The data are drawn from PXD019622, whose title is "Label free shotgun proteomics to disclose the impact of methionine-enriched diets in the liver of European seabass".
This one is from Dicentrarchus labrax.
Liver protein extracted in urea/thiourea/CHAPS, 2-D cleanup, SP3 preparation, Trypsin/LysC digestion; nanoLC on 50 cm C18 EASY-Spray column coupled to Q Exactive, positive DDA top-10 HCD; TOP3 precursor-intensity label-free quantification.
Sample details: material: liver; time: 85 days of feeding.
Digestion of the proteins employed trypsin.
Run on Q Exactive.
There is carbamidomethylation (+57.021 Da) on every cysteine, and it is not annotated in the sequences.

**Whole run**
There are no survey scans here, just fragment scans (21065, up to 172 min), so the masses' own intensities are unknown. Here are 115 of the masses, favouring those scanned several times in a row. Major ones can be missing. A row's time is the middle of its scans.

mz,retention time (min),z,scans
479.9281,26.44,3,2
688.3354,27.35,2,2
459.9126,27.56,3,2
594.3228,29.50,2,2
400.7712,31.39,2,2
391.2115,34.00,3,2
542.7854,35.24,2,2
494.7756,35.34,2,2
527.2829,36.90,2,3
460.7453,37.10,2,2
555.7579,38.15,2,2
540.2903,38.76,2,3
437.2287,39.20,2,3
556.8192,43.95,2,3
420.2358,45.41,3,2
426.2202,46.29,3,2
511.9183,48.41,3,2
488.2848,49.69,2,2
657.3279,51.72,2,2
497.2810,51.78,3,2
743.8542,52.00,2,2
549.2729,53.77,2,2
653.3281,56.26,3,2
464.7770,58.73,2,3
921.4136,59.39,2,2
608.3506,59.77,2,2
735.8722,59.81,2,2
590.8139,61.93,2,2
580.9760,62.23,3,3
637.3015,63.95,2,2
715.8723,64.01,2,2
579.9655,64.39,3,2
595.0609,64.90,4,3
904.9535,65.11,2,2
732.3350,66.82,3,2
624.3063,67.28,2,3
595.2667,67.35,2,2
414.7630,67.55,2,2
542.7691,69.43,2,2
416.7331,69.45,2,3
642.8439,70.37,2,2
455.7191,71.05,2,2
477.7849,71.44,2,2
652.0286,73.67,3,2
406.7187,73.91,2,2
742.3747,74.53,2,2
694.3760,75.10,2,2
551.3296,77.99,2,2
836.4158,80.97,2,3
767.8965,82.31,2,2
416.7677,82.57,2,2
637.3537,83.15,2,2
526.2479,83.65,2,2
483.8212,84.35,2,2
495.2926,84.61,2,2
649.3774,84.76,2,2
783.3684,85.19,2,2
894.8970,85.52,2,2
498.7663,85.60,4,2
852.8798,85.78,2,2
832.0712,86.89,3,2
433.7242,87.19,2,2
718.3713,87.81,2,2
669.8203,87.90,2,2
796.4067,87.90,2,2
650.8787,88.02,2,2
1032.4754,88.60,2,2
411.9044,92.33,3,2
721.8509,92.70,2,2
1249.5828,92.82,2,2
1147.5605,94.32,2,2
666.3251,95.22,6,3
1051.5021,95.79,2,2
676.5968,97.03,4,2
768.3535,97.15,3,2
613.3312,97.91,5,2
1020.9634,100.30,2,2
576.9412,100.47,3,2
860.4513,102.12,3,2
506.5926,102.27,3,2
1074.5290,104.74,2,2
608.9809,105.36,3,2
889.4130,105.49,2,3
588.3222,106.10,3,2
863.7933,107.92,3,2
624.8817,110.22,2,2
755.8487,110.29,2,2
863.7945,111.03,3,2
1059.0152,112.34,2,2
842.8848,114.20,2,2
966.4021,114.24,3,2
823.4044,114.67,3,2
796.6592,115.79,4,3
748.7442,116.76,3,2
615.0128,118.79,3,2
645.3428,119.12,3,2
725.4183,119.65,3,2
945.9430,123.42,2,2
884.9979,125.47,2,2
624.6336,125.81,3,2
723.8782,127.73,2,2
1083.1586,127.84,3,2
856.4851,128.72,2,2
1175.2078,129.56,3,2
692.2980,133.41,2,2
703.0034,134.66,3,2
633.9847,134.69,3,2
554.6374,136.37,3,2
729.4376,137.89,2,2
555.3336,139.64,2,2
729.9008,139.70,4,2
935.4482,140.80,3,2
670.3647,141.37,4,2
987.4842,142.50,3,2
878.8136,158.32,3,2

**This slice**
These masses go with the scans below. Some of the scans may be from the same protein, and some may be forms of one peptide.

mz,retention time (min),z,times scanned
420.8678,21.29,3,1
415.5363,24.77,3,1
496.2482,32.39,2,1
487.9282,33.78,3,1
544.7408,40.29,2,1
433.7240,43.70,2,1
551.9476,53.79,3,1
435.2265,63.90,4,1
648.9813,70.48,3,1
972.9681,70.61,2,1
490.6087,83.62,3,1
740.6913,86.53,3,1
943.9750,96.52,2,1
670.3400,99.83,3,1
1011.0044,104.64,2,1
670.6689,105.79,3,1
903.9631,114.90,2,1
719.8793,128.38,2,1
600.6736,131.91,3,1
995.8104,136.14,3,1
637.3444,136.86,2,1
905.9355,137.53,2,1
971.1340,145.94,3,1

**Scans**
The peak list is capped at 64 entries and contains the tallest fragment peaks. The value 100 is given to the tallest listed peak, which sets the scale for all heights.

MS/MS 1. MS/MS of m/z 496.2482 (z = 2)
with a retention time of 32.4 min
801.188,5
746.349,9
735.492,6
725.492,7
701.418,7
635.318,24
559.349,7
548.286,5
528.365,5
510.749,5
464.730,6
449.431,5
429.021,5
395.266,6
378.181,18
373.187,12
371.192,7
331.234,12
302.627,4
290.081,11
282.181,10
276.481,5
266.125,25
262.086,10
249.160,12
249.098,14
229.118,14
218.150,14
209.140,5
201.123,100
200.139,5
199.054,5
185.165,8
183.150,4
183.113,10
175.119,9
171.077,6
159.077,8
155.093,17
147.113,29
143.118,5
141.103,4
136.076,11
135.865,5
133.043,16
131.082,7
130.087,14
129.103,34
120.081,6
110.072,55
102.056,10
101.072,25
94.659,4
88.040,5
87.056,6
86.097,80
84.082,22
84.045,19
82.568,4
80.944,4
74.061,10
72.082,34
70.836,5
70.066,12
Annotated peaks: 84.045 = imm. Q-17, 84.082 = imm. K-17, 86.097 = imm. L/I, 88.040 = a1, 101.072 = imm. Q, 129.103 = y1-18, 130.087 = y1-17, 133.043 = imm. C(cam), 147.113 = y1, 200.139 = y2-18, 201.123 = a2, 218.150 = y2, 229.118 = b2, 373.187 = y7-18^2+, 378.181 = y3, 548.286 = y5, 635.318 = y6, 746.349 = y7-17
Call: DIQSGICAK (prob. 0.99)
Source protein: Malate dehydrogenase (LOC127352788, A0A8C4IFI1)

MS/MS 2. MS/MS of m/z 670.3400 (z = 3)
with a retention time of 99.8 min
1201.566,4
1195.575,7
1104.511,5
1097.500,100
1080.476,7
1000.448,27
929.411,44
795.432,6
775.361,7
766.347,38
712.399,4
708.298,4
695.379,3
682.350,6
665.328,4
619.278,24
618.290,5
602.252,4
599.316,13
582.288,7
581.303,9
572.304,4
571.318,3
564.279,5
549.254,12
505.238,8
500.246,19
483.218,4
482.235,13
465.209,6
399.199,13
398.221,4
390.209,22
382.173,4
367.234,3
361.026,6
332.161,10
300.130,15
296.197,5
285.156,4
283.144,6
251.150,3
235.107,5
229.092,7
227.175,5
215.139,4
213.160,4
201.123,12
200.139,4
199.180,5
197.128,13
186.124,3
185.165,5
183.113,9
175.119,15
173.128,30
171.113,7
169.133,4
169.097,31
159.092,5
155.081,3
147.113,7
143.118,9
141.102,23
Annotated peaks: 141.102 = internal-PA-28, 143.118 = internal-AV-28, 169.097 = internal-PA, 169.133 = internal-VP-28, 171.113 = internal-AV, 173.128 = a2, 175.119 = y1, 183.113 = b2-18, 185.165 = internal-VI-28, 197.128 = internal-VP, 201.123 = b2, 213.160 = internal-VI, 215.139 = internal-IT, 229.092 = internal-NN, 235.107 = internal-AY, 285.156 = internal-NAV, 300.130 = internal-NNA, 332.161 = internal-PAY, 382.173 = internal-AYF, 390.209 = y3, 399.199 = internal-VNNA, 465.209 = y7^2+, 482.235 = b5-18, 483.218 = b5-17, 500.246 = b5, 505.238 = y4, 549.254 = y9^2+, 571.318 = a6, 581.303 = b6-18, 582.288 = b6-17, 599.316 = b6, 602.252 = y5-17, 619.278 = y5, 695.379 = b7-17, 708.298 = internal-PAYFND, 712.399 = b7, 766.347 = y6, 795.432 = b8-18, 929.411 = y7, 1000.448 = y8, 1080.476 = y9-17, 1097.500 = y9
Call: TVNNAVITVPAYFNDSQR (prob. 0.99)
Source protein: Heat shock protein 8 (A0A8P4KLS4)

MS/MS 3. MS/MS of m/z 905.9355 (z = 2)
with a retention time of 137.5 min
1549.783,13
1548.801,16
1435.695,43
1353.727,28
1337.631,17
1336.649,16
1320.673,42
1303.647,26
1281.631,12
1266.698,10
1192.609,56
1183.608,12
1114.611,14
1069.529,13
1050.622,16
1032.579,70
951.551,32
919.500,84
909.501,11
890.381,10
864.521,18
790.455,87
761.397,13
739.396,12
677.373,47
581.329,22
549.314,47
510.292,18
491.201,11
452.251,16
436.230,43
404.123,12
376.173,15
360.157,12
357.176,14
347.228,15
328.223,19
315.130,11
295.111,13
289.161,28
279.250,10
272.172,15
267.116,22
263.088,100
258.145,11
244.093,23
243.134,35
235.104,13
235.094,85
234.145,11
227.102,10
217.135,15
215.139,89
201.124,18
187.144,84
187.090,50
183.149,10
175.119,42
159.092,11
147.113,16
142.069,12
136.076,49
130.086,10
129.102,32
Annotated peaks: 175.119 = y1, 215.139 = internal-LE-28, 235.094 = a2, 243.134 = internal-LE, 244.093 = internal-DQ, 263.088 = b2, 289.161 = y2, 357.176 = internal-LDQ, 360.157 = internal-MLD, 376.173 = b3, 404.123 = internal-DQC, 436.230 = y3, 491.201 = b4, 549.314 = y4, 677.373 = y5, 790.455 = y6, 919.500 = y7, 1032.579 = y8, 1192.609 = y9, 1303.647 = y10-17, 1320.673 = y10, 1435.695 = y11
Call: MMLDQCLELQLFNR (prob. 0.99)
Source protein: Spectrin alpha chain, non-erythrocytic 1 (sptan1, A0A8C4ER16)

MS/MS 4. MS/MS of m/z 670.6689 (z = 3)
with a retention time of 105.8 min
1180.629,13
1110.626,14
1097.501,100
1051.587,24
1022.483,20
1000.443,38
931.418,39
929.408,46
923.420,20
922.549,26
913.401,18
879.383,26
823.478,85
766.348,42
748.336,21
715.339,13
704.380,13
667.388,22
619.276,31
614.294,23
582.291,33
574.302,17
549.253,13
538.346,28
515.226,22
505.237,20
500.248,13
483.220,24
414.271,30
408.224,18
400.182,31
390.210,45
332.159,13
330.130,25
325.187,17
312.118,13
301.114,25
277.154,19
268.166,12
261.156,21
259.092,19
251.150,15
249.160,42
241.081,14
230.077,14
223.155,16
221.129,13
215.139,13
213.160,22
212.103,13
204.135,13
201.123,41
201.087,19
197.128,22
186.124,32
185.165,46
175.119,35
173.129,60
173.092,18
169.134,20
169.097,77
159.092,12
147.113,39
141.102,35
Relative to scan 2, this peptide measures about 0.99 Da heavier. Shared peaks include scan 2's y3, y4, y5, y6, y7, y8, y9 and y9^2+.
Annotated peaks: 173.129 = a2, 175.119 = y1, 201.123 = b2, 268.166 = internal-VPA, 301.114 = internal-NN[+0.9840]A, 332.159 = internal-PAY, 390.210 = y3, 400.182 = internal-VNN[+0.9840]A, 483.220 = b5-18, 505.237 = y4, 549.253 = y9^2+, 582.291 = b6-18, 619.276 = y5, 748.336 = y6-18, 766.348 = y6, 929.408 = y7, 1000.443 = y8, 1097.501 = y9
Call: TVNN[+0.9840]AVITVPAYFNDSQR (prob. 0.50); else TVN[+0.9840]NAVITVPAYFNDSQR (prob. 0.20); else something else (prob. 0.30)
The fragments leave the site open.
Source protein: Heat shock protein 8 (A0A8P4KLS4), if the peptide is right

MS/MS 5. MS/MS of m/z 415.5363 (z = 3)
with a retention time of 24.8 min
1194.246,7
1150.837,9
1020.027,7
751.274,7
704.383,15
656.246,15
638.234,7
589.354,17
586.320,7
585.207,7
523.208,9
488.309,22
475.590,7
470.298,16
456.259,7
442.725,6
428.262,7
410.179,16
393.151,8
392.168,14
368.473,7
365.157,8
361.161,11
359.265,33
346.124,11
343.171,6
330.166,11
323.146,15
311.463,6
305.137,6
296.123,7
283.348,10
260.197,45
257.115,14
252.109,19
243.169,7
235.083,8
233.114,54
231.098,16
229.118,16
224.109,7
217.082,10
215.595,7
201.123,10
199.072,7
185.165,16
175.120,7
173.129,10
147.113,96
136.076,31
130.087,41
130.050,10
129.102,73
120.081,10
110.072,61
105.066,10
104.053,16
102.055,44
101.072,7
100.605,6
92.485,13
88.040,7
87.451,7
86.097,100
Annotated peaks: 86.097 = imm. L/I, 88.040 = imm. D, 102.055 = imm. E, 104.053 = imm. M, 110.072 = imm. H, 129.102 = y1-18, 130.087 = y1-17, 147.113 = y1, 199.072 = internal-DT-18, 201.123 = internal-EV-28, 217.082 = internal-DT, 229.118 = internal-EV, 231.098 = internal-TE, 243.169 = y2-17, 252.109 = internal-NH, 260.197 = y2, 305.137 = b3-18, 323.146 = b3, 330.166 = internal-TEV, 346.124 = internal-DTE, 359.265 = y3, 392.168 = b4-18, 393.151 = b4-17, 410.179 = b4, 470.298 = y4-18, 488.309 = y4, 523.208 = b5-18, 589.354 = y5, 638.234 = b6-18, 656.246 = b6, 704.383 = y6
Call: ANHSMDTEVLK (prob. 0.99)
Source protein: AP-2 complex subunit alpha (A0A8P4KE59)

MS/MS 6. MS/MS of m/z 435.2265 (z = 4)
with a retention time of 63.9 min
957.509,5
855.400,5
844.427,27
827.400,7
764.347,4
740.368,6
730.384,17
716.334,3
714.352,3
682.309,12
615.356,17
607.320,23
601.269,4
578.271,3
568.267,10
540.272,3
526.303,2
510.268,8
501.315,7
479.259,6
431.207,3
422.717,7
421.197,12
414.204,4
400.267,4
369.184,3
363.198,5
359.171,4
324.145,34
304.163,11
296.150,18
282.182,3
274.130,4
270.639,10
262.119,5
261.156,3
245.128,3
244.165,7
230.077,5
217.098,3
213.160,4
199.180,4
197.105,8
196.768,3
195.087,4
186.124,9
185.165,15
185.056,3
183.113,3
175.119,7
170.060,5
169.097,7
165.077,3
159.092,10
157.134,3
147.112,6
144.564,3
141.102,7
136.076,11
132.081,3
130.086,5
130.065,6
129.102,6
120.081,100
Annotated peaks: 120.081 = imm. F, 129.102 = y1-18, 130.086 = y1-17, 147.112 = y1, 159.092 = imm. W, 185.165 = internal-VI-28, 213.160 = internal-VI, 230.077 = internal-ND, 244.165 = y2, 245.128 = internal-PF, 296.150 = a2, 324.145 = b2, 400.267 = y3, 414.204 = y7-17^2+, 421.197 = b3, 422.717 = y7^2+, 431.207 = internal-WPF, 479.259 = y8^2+, 501.315 = y4, 540.272 = a4, 568.267 = b4, 615.356 = y5, 682.309 = b5, 730.384 = y6, 764.347 = b6-17, 827.400 = y7-17, 844.427 = y7, 957.509 = y8
Call: HWPFNVINDNTRPK (prob. 0.99)
Source protein: Heat shock protein 8 (A0A8P4KLS4)
Probable second peptide in the scan: GGFPFSTR (2+, m/z 434.72): 175.119 = y1, 262.119 = b3, 359.171 = b4, 363.198 = y3, 510.268 = y4, 607.320 = y5

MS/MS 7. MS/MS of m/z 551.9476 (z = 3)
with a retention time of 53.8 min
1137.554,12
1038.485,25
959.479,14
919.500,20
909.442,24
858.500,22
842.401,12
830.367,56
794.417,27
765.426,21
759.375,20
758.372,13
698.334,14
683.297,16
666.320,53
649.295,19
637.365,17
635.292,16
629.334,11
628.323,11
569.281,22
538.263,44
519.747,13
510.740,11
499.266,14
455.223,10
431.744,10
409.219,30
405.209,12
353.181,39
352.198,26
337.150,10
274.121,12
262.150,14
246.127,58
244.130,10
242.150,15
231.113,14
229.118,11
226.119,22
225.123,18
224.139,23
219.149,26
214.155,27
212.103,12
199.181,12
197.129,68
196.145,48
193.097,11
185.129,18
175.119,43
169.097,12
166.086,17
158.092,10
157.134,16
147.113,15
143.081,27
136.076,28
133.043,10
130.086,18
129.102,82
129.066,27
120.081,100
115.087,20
Annotated peaks: 120.081 = imm. F, 158.092 = y1-17, 175.119 = y1, 214.155 = a2, 224.139 = b2-18, 225.123 = b2-17, 229.118 = internal-VE, 242.150 = b2, 244.130 = internal-DK, 262.150 = y2, 352.198 = b3-18, 353.181 = b3-17, 409.219 = y3, 455.223 = y7^2+, 499.266 = b4-18, 510.740 = y8-18^2+, 519.747 = y8^2+, 538.263 = y4, 569.281 = y9^2+, 649.295 = y5-17, 666.320 = y5, 698.334 = y11-17^2+, 794.417 = y6, 842.401 = b7-18, 909.442 = y7, 1038.485 = y8, 1137.554 = y9
Call: QIQFVEDKQEFSR (prob. 0.99)
Source protein: S-adenosyl-L-homocysteine hydrolase NAD binding domain-containing protein (LOC127371790, A0A8P4GA38)

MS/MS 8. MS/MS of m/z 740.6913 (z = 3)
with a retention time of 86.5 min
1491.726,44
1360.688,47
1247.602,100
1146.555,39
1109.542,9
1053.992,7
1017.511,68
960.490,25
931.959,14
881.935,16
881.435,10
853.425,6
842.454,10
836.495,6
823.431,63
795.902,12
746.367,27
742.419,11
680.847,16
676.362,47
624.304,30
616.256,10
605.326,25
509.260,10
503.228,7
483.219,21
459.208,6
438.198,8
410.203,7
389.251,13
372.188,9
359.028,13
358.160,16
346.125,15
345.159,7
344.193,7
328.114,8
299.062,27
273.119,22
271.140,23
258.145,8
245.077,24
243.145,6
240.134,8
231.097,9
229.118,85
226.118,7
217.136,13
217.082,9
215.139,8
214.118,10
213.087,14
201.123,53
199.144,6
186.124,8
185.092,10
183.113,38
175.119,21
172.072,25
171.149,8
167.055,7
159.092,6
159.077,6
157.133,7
Annotated peaks: 159.077 = internal-TG, 172.072 = internal-GN, 175.119 = y1, 186.124 = y3-18^2+, 201.123 = a2, 213.087 = internal-ET-18, 214.118 = internal-NV, 215.139 = internal-IT, 217.082 = internal-SE, 229.118 = b2, 231.097 = internal-ET, 245.077 = internal-DE, 271.140 = internal-GNV, 273.119 = internal-TGN, 328.114 = internal-DET-18, 345.159 = internal-NVM, 346.125 = internal-DET, 358.160 = b3, 372.188 = internal-TGNV, 389.251 = y3, 459.208 = b4, 509.260 = y9^2+, 605.326 = y5, 624.304 = y11^2+, 676.362 = y6, 680.847 = y12^2+, 746.367 = y13^2+, 795.902 = y14^2+, 823.431 = y7, 881.435 = y16^2+, 881.935 = y16^2+ M+1, 931.959 = y17^2+, 960.490 = y8, 1017.511 = y9, 1053.992 = y19^2+, 1146.555 = y10, 1247.602 = y11, 1360.688 = y12, 1491.726 = y13
Call: LDETGNVMITEGHFASETIR (prob. 0.99)
Source protein: Spectrin alpha chain, non-erythrocytic 1 (sptan1, A0A8C4ER16)

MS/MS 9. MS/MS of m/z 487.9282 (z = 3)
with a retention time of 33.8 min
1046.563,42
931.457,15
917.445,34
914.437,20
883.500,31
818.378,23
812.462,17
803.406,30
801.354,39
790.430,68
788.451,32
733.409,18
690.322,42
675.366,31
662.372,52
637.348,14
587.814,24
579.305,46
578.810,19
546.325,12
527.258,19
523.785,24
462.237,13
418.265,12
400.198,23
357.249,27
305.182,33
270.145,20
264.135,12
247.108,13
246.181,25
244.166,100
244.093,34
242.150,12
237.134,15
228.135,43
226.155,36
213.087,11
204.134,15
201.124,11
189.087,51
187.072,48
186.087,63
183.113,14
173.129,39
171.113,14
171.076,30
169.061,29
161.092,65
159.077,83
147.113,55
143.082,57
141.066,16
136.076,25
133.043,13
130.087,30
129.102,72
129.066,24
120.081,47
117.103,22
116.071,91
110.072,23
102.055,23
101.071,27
Annotated peaks: 101.071 = imm. Q, 129.102 = y1-18, 130.087 = y1-17, 136.076 = imm. Y, 147.113 = y1, 161.092 = a2, 171.076 = b2-18, 189.087 = b2, 226.155 = y2-18, 244.166 = y2, 270.145 = b3-18, 357.249 = y3, 462.237 = internal-VQYA, 523.785 = y9^2+, 578.810 = y10-18^2+, 579.305 = y10-17^2+, 587.814 = y10^2+, 637.348 = y11^2+, 812.462 = y7, 883.500 = y8, 1046.563 = y9
Call: STVQYASRPDLPK (prob. 0.99)
Source protein: Palmitoyl-protein thioesterase ABHD10, mitochondrial (A0A8P4KE15)

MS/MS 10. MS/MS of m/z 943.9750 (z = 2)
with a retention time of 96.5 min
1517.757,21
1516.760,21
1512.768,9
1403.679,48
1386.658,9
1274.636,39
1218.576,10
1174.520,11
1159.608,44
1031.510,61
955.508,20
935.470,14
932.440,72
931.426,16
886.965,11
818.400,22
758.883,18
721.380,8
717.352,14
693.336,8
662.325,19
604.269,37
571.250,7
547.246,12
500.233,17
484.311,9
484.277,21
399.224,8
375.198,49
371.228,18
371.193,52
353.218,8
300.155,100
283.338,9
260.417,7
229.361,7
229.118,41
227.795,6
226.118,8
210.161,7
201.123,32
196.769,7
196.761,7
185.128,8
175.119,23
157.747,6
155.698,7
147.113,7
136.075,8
Annotated peaks: 175.119 = y1, 185.128 = internal-LA, 201.123 = a2, 229.118 = b2, 300.155 = b3, 371.193 = b4, 375.198 = y3, 484.277 = b5, 547.246 = y5, 604.269 = y6, 693.336 = y13-18^2+, 717.352 = y7, 758.883 = y14^2+, 818.400 = y8, 932.440 = y9, 935.470 = parent-17^2+, 955.508 = b9, 1031.510 = y10, 1159.608 = y11, 1274.636 = y12, 1386.658 = y13-17, 1403.679 = y13, 1516.760 = y14, 1517.757 = y14 M+1
Call: DLAALEDKVNTLGGDAER (prob. 0.99)
Source protein: Spectrin alpha chain, non-erythrocytic 1 (sptan1, A0A8C4ER16)

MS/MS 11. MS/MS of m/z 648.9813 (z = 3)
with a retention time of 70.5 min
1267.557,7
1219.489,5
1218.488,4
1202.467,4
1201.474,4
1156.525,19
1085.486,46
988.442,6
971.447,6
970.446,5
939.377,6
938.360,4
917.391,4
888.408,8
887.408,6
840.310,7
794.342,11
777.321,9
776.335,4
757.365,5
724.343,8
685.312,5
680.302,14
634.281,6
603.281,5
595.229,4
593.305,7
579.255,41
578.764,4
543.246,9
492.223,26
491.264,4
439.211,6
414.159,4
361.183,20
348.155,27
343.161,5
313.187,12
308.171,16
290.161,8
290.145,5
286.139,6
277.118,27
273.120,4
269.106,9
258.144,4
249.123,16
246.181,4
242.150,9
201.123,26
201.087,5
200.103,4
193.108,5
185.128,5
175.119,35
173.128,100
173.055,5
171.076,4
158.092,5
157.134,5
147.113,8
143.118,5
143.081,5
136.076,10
Annotated peaks: 147.113 = y1, 173.128 = a2, 201.123 = b2, 246.181 = y2, 313.187 = internal-ALQ, 348.155 = internal-FEA, 491.264 = y4, 543.246 = y9^2+, 578.764 = y10^2+, 595.229 = internal-PACHE, 603.281 = y5-17, 634.281 = y11-17^2+, 757.365 = y6, 917.391 = y7, 1085.486 = y9, 1156.525 = y10, 1267.557 = y11-17
Call: TVFEALQAPACHENMVK (prob. 0.99)
Source protein: AP-2 complex subunit alpha (A0A8P4KE59)

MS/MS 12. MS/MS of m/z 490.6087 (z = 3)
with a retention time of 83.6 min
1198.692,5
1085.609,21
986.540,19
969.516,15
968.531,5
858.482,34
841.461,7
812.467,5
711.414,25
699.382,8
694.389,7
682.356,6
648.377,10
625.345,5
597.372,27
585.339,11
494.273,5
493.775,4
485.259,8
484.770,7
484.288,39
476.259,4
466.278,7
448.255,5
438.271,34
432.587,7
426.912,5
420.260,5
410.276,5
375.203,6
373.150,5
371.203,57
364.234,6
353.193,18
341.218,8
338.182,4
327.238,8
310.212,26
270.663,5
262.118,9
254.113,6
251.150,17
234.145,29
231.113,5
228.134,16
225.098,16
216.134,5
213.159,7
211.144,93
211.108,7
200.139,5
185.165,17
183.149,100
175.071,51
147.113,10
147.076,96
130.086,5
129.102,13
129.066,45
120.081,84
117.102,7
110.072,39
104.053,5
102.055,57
Annotated peaks: 110.072 = imm. H, 120.081 = imm. F, 129.102 = y1-18, 130.086 = y1-17, 147.076 = a2, 147.113 = y1, 175.071 = b2, 183.149 = internal-PL-28, 185.165 = internal-LV-28, 200.139 = internal-VQ-28, 211.144 = internal-PL, 213.159 = internal-LV, 216.134 = y2-18, 225.098 = internal-HS, 228.134 = internal-VQ, 234.145 = y2, 251.150 = internal-LH, 254.113 = b3-18, 262.118 = internal-FN, 310.212 = internal-PLV, 338.182 = internal-LHS, 341.218 = internal-LVQ, 353.193 = y3-18, 364.234 = internal-LLH, 371.203 = y3, 375.203 = internal-VQF, 432.587 = y11^3+, 438.271 = internal-PLVQ, 466.278 = y4-18, 484.288 = y4, 484.770 = y8-18^2+, 485.259 = y8-17^2+, 493.775 = y8^2+, 494.273 = y8^2+ M+1, 585.339 = internal-PLVQF, 597.372 = y5, 648.377 = y11^2+, 694.389 = y6-17, 699.382 = internal-PLVQFN, 711.414 = y6, 841.461 = y7-17, 858.482 = y7, 1085.609 = y9, 1198.692 = y10
Call: SSPLVQFNLLHSK (prob. 0.99)
Source protein: AP-2 complex subunit alpha (A0A8P4KE59)

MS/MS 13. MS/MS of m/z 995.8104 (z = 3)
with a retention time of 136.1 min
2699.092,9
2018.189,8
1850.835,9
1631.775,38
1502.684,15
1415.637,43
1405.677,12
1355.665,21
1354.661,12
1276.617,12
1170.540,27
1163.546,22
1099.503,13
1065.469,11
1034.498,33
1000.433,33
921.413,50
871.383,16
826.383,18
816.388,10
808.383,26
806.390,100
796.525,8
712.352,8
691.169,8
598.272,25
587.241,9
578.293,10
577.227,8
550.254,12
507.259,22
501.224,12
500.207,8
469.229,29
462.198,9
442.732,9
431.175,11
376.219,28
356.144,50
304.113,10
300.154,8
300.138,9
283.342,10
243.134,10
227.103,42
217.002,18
Annotated peaks: 227.103 = internal-PE, 243.134 = internal-EL, 300.138 = internal-PMA, 300.154 = internal-EVA, 356.144 = internal-PEE, 376.219 = y3, 431.175 = internal-PMAM, 469.229 = internal-PEEL, 500.207 = b6, 507.259 = y4, 578.293 = y5, 587.241 = b7, 598.272 = internal-PEELE, 806.390 = y7, 816.388 = y14^2+, 871.383 = b10, 921.413 = y8, 1000.433 = b11, 1034.498 = y9, 1099.503 = b12, 1163.546 = y10, 1170.540 = b13, 1276.617 = y11, 1354.661 = b15, 1405.677 = y12, 1631.775 = y14
Call: AGGGQESQGVEVALAPEELELDPMAMTQK (prob. 0.99)
Source protein: Splicing factor 3b, subunit 2 (sf3b2, A0A8P4KD26)

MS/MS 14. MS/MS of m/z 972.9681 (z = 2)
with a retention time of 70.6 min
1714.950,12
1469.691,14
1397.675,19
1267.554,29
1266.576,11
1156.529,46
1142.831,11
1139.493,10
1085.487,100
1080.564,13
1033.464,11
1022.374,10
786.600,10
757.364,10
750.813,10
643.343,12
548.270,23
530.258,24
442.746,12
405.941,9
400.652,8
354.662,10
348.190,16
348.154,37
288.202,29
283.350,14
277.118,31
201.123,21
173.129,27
Same neutral mass as scan 11, at another charge and at about the same time. Recurring here: scan 11's b2, y6, y9 and y10.
Annotated peaks: 173.129 = a2, 201.123 = b2, 277.118 = internal-FE, 348.154 = internal-FEA, 348.190 = b3, 530.258 = b5-18, 548.270 = b5, 643.343 = b6-18, 757.364 = y6, 1085.487 = y9, 1139.493 = y10-17, 1156.529 = y10, 1266.576 = y11-18, 1267.554 = y11-17, 1397.675 = y12
Call: TVFEALQAPACHENMVK (prob. 0.90)
Source protein: AP-2 complex subunit alpha (A0A8P4KE59)

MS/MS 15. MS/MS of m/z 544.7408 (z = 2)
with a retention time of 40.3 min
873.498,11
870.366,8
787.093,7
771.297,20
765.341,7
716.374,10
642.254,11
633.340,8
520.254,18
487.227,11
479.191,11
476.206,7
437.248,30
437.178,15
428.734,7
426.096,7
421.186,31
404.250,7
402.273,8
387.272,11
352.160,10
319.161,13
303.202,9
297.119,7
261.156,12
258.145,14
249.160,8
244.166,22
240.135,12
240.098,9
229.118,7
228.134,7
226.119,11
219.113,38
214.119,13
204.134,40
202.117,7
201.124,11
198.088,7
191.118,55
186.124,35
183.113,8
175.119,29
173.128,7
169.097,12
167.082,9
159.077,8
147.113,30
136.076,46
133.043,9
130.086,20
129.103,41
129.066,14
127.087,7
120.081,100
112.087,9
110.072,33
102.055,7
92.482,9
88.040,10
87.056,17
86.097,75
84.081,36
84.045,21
Annotated peaks: 84.045 = imm. E-18, 84.081 = imm. K-17, 88.040 = imm. D, 102.055 = imm. E, 120.081 = imm. F, 129.103 = y1-18, 130.086 = y1-17, 133.043 = imm. C(cam), 136.076 = imm. Y, 147.113 = y1, 186.124 = y2-18, 191.118 = a2, 204.134 = y2, 219.113 = b2, 240.098 = y4^2+, 319.161 = y3, 479.191 = y4, 642.254 = y5, 771.297 = y6, 870.366 = y7
Call: AFVEYCDGK (prob. 0.99)
Source protein: trans-L-3-hydroxyproline dehydratase (LOC127368129, A0A8C4F3H9)

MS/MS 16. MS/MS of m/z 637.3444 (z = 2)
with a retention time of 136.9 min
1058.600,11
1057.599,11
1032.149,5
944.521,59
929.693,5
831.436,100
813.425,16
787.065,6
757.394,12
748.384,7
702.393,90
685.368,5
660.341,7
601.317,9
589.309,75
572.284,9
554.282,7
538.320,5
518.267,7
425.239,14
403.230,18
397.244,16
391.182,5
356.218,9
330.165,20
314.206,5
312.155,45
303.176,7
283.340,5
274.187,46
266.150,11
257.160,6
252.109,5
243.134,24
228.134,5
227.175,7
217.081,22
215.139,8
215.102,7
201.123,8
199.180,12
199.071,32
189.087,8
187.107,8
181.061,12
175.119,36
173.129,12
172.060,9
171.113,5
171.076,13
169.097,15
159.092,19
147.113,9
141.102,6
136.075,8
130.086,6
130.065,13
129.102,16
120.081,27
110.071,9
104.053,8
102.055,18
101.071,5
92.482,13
Annotated peaks: 102.055 = a1, 159.092 = imm. W, 173.129 = internal-SL-28, 175.119 = y1, 189.087 = a2, 199.071 = b2-18, 199.180 = internal-LL-28, 201.123 = internal-SL, 215.139 = internal-LE-28, 217.081 = b2, 227.175 = internal-LL, 243.134 = internal-LE, 257.160 = y2-17, 274.187 = y2, 312.155 = b3-18, 314.206 = internal-SLL, 330.165 = b3, 356.218 = internal-LLE, 403.230 = y3, 425.239 = b4-18, 554.282 = b5-18, 589.309 = y4, 702.393 = y5, 813.425 = y6-18, 831.436 = y6, 944.521 = y7, 1057.599 = y8, 1058.600 = y8 M+1
Call: ESLLELWEVR (prob. 0.99)
Source protein: Spectrin alpha chain, non-erythrocytic 1 (sptan1, A0A8C4ER16)

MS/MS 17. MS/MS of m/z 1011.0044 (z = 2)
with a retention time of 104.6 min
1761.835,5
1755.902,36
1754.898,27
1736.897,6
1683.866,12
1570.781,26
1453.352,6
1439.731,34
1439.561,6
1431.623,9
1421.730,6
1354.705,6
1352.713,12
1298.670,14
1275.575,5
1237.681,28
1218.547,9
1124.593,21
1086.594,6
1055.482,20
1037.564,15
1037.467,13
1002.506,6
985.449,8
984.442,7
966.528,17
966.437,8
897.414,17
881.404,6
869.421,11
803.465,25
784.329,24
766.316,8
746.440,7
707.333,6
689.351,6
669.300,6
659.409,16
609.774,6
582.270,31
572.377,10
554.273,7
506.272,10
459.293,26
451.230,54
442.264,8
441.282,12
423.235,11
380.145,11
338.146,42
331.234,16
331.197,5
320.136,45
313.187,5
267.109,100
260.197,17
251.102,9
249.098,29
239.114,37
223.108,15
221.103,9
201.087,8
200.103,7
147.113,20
Annotated peaks: 147.113 = y1, 200.103 = internal-QA, 201.087 = internal-EA, 239.114 = a2, 249.098 = b2-18, 260.197 = y2, 267.109 = b2, 313.187 = internal-IQA, 320.136 = b3-18, 331.234 = y3, 338.146 = b3, 423.235 = a4, 441.282 = y4-18, 442.264 = y4-17, 451.230 = b4, 459.293 = y4, 554.273 = a5, 572.377 = y5, 582.270 = b5, 609.774 = b11^2+, 659.409 = y6, 669.300 = b6, 746.440 = y7, 766.316 = b7-18, 784.329 = b7, 803.465 = y8, 869.421 = a8, 881.404 = b17^2+, 897.414 = b8, 966.437 = b9-18, 966.528 = y9, 984.442 = b9, 985.449 = b9 M+1, 1037.467 = b10-18, 1037.564 = y10, 1055.482 = b10, 1124.593 = y11, 1218.547 = b11, 1237.681 = y12, 1275.575 = b12, 1352.713 = y13, 1421.730 = y14-18, 1431.623 = b14-18, 1439.731 = y14, 1570.781 = y15, 1683.866 = y16, 1736.897 = y17-18, 1754.898 = y17, 1755.902 = y17 M+1
Call: HEALMSDLSAYGSSIQALK (prob. 0.99)
Source protein: Spectrin alpha chain, non-erythrocytic 1 (sptan1, A0A8C4ER16)

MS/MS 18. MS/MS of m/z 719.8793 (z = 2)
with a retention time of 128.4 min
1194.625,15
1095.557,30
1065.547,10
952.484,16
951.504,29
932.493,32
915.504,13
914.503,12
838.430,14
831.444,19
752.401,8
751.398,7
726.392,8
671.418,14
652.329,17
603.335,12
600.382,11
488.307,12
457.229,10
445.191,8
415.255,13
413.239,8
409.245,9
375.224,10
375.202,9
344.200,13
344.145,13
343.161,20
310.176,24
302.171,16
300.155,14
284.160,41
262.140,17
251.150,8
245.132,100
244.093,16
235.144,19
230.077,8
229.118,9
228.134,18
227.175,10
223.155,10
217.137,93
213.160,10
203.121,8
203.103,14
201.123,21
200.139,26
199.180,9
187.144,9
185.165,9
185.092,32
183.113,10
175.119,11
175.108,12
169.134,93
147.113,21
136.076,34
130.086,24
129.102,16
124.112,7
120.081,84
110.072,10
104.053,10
Annotated peaks: 104.053 = imm. M, 129.102 = y1-18, 130.086 = y1-17, 136.076 = imm. Y, 147.113 = y1, 217.137 = a2, 245.132 = b2, 262.140 = y2, 344.145 = internal-IDD, 344.200 = b3, 375.224 = y3, 445.191 = internal-TIDD, 457.229 = internal-IDDL, 488.307 = y4, 603.335 = y5, 831.444 = y7, 932.493 = y8, 1095.557 = y9, 1194.625 = y10
Call: LMVYTIDDLIDK (prob. 0.99)
Source protein: Palmitoyl-protein thioesterase ABHD10, mitochondrial (A0A8P4KE15)

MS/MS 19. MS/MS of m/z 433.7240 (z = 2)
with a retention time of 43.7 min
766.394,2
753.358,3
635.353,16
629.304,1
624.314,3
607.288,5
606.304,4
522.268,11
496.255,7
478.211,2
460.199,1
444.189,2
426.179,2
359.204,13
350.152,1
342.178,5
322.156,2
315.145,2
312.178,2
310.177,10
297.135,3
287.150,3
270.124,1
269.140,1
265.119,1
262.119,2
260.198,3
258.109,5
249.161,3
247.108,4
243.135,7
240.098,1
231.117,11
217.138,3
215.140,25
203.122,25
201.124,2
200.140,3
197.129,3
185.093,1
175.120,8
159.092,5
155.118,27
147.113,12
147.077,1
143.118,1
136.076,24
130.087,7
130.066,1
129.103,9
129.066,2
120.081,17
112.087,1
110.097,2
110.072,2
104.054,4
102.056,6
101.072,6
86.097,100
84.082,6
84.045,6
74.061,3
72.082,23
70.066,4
Annotated peaks: 84.045 = imm. E-18, 86.097 = imm. L/I, 101.072 = imm. Q, 102.056 = imm. E, 112.087 = imm. R-17, 136.076 = imm. Y, 175.120 = y1, 215.140 = a2, 243.135 = b2, 496.255 = y4, 606.304 = y5-18, 607.288 = y5-17, 624.314 = y5, 753.358 = y6
Call: IEQYASR (prob. 0.45); else LEQHPDK (prob. 0.10); else something else (prob. 0.45)
The fragments do not clearly separate these candidates.
Source protein: Utrophin (utrn, A0A8C4ESG3), if the peptide is right

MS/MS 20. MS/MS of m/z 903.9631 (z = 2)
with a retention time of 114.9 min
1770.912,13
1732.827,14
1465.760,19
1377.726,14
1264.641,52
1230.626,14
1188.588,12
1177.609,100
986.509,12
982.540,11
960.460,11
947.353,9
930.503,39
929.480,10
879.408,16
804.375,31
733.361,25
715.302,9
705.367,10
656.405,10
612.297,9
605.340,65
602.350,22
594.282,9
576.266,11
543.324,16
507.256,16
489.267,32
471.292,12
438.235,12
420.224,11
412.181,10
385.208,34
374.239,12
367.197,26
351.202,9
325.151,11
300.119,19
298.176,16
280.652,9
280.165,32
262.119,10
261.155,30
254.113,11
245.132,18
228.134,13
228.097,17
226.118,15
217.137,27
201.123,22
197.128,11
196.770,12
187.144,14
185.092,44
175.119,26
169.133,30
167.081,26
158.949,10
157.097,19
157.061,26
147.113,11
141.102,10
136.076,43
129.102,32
Annotated peaks: 129.102 = y1-18, 136.076 = imm. Y, 147.113 = y1, 157.061 = b2-18, 228.097 = b3-18, 261.155 = y2, 280.165 = internal-PSL-18, 298.176 = internal-PSL, 300.119 = internal-PSD, 325.151 = b4-18, 374.239 = y3, 385.208 = internal-PSLS, 412.181 = b5-18, 489.267 = y4, 576.266 = internal-PSDYL, 602.350 = y5, 612.297 = b7-18, 1177.609 = y10, 1264.641 = y11, 1377.726 = y12
Call: SSAPSLSPSDYLLDINK (prob. 0.99)
Source protein: Utrophin (utrn, A0A8C4ESG3)

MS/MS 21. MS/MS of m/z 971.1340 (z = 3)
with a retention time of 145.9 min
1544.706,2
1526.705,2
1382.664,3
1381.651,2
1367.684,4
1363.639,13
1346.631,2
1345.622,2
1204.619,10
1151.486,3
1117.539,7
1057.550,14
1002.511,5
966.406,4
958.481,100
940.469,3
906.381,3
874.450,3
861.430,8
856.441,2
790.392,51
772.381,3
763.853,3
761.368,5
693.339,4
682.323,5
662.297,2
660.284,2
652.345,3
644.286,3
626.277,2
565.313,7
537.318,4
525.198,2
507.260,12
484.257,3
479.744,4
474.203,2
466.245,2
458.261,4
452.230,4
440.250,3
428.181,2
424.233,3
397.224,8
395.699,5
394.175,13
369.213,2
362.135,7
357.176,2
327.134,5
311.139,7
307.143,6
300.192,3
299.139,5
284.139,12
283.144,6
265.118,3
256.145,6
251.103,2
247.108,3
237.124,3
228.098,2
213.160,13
Annotated peaks: 213.160 = b2, 237.124 = internal-YT-28, 247.108 = internal-YT-18, 256.145 = internal-PW-28, 265.118 = internal-YT, 283.144 = internal-YF-28, 284.139 = internal-PW, 299.139 = internal-YY-28, 300.192 = b3, 307.143 = y2, 311.139 = internal-YF, 327.134 = internal-YY, 357.176 = internal-DLQ, 369.213 = b4-18, 394.175 = y3, 395.699 = y6^2+, 397.224 = internal-PWL, 428.181 = internal-YTY, 440.250 = b5-18, 452.230 = internal-PAPW, 458.261 = b5, 474.203 = internal-YYF, 479.744 = y8^2+, 484.257 = internal-PWLS, 507.260 = y4, 565.313 = internal-PAPWL, 644.286 = internal-PWLSC, 652.345 = internal-PAPWLS, 693.339 = y5, 761.368 = b8, 772.381 = y6-18, 790.392 = y6, 856.441 = b9-18, 861.430 = y7, 874.450 = b9, 940.469 = y8-18, 958.481 = y8, 1002.511 = b10, 1057.550 = y9, 1117.539 = b11, 1204.619 = y10, 1363.639 = b13-18, 1367.684 = y11, 1381.651 = b13, 1382.664 = b13 M+1, 1526.705 = b14-18, 1544.706 = b14
Call: IVSSASTDLQDYTYYFVPAPWLSCK (prob. 0.99)
Source protein: AP-2 complex subunit alpha (A0A8P4KE59)

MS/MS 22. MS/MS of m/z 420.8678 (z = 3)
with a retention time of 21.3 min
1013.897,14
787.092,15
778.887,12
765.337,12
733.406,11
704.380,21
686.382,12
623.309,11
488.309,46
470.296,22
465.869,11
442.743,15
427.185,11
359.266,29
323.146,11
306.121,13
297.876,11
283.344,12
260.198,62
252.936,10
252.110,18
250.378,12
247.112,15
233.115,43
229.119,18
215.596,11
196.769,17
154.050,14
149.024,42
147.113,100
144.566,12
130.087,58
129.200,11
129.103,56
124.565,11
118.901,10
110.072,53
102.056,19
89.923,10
Against scan 5, this peptide measures about 15.99 Da heavier. Recurring here: that scan's b3, y1, y2, y3, y4 and y6.
Annotated peaks: 102.056 = imm. E, 110.072 = imm. H, 129.103 = y1-18, 130.087 = y1-17, 147.113 = y1, 229.119 = internal-EV, 252.110 = internal-NH, 260.198 = y2, 306.121 = b3-17, 323.146 = b3, 359.266 = y3, 470.296 = y4-18, 488.309 = y4, 704.380 = y6
Call: ANHSM[+15.9949]DTEVLK (prob. 0.99)
Source protein: AP-2 complex subunit alpha (A0A8P4KE59)

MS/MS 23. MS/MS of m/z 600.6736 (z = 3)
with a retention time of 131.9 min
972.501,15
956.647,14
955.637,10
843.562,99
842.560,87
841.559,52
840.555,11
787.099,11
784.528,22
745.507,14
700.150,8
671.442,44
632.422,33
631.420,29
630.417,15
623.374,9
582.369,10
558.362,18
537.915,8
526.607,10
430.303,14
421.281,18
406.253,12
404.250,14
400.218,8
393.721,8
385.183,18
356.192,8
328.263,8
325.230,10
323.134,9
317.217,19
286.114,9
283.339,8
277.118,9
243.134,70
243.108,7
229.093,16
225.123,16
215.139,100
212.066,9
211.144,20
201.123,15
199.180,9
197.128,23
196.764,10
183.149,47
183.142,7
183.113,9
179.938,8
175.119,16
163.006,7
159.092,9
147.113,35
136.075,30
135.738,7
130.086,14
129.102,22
Annotated peaks: 129.102 = y1-18, 130.086 = y1-17, 147.113 = y1, 212.066 = b2-17, 229.093 = b2, 286.114 = b3, 317.217 = y3, 385.183 = b4, 430.303 = y4, 558.362 = y5, 671.442 = y6, 784.528 = y7
Call: NNGVLFENQLLQIGIK (prob. 0.99)
Source protein: AP-2 complex subunit alpha (A0A8P4KE59)

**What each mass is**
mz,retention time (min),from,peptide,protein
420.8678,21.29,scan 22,ANHSM[+15.9949]DTEVLK,AP-2 complex subunit alpha (A0A8P4KE59)
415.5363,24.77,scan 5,ANHSMDTEVLK,AP-2 complex subunit alpha (A0A8P4KE59)
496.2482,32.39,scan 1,DIQSGICAK,Malate dehydrogenase (A0A8C4IFI1)
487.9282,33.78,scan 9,STVQYASRPDLPK,"Palmitoyl-protein thioesterase ABHD10, mitochondrial (A0A8P4KE15)"
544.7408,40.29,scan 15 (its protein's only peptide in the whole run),AFVEYCDGK,trans-L-3-hydroxyproline dehydratase (A0A8C4F3H9) (rests on one peptide)
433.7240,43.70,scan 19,IEQYASR (only a guess),"utrn, if the peptide is right"
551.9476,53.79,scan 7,QIQFVEDKQEFSR,S-adenosyl-L-homocysteine hydrolase NAD binding domain-containing protein (A0A8P4GA38)
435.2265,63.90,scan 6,HWPFNVINDNTRPK,Heat shock protein 8 (A0A8P4KLS4)
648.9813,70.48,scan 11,TVFEALQAPACHENMVK,AP-2 complex subunit alpha (A0A8P4KE59)
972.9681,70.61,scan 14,TVFEALQAPACHENMVK,AP-2 complex subunit alpha (A0A8P4KE59)
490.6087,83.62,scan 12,SSPLVQFNLLHSK,AP-2 complex subunit alpha (A0A8P4KE59)
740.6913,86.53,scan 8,LDETGNVMITEGHFASETIR,sptan1
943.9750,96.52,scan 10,DLAALEDKVNTLGGDAER,sptan1
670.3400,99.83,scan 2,TVNNAVITVPAYFNDSQR,Heat shock protein 8 (A0A8P4KLS4)
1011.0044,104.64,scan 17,HEALMSDLSAYGSSIQALK,sptan1
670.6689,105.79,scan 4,TVNN[+0.9840]AVITVPAYFNDSQR (uncertain),"Heat shock protein 8 (A0A8P4KLS4), if the peptide is right"
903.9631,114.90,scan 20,SSAPSLSPSDYLLDINK,utrn
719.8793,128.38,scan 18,LMVYTIDDLIDK,"Palmitoyl-protein thioesterase ABHD10, mitochondrial (A0A8P4KE15)"
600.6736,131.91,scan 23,NNGVLFENQLLQIGIK,AP-2 complex subunit alpha (A0A8P4KE59)
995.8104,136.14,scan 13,AGGGQESQGVEVALAPEELELDPMAMTQK,sf3b2
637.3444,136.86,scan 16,ESLLELWEVR,sptan1
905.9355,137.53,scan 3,MMLDQCLELQLFNR,sptan1
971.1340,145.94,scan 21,IVSSASTDLQDYTYYFVPAPWLSCK,AP-2 complex subunit alpha (A0A8P4KE59)

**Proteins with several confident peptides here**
- Scans 2 and 6: 2 peptides of Heat shock protein 8 (A0A8P4KLS4). These scans cover residues 89-102 and 138-155 of its 679 residues. Scan 4 may belong here too.
- Scans 3, 8, 10, 16 and 17: 5 peptides of Spectrin alpha chain, non-erythrocytic 1 (sptan1, A0A8C4ER16). These scans cover residues 102-121, 303-320, 450-459, 932-950 and 1441-1454 of its 2479 residues.
- Scans 5, 11, 12, 14, 21, 22 and 23: 5 peptides of AP-2 complex subunit alpha (A0A8P4KE59). These scans cover residues 236-260, 482-498, 517-529, 736-751 and 883-893 of its 965 residues.
- Scans 9 and 18: 2 peptides of Palmitoyl-protein thioesterase ABHD10, mitochondrial (A0A8P4KE15). These scans cover residues 62-74 and 298-309 of its 314 residues.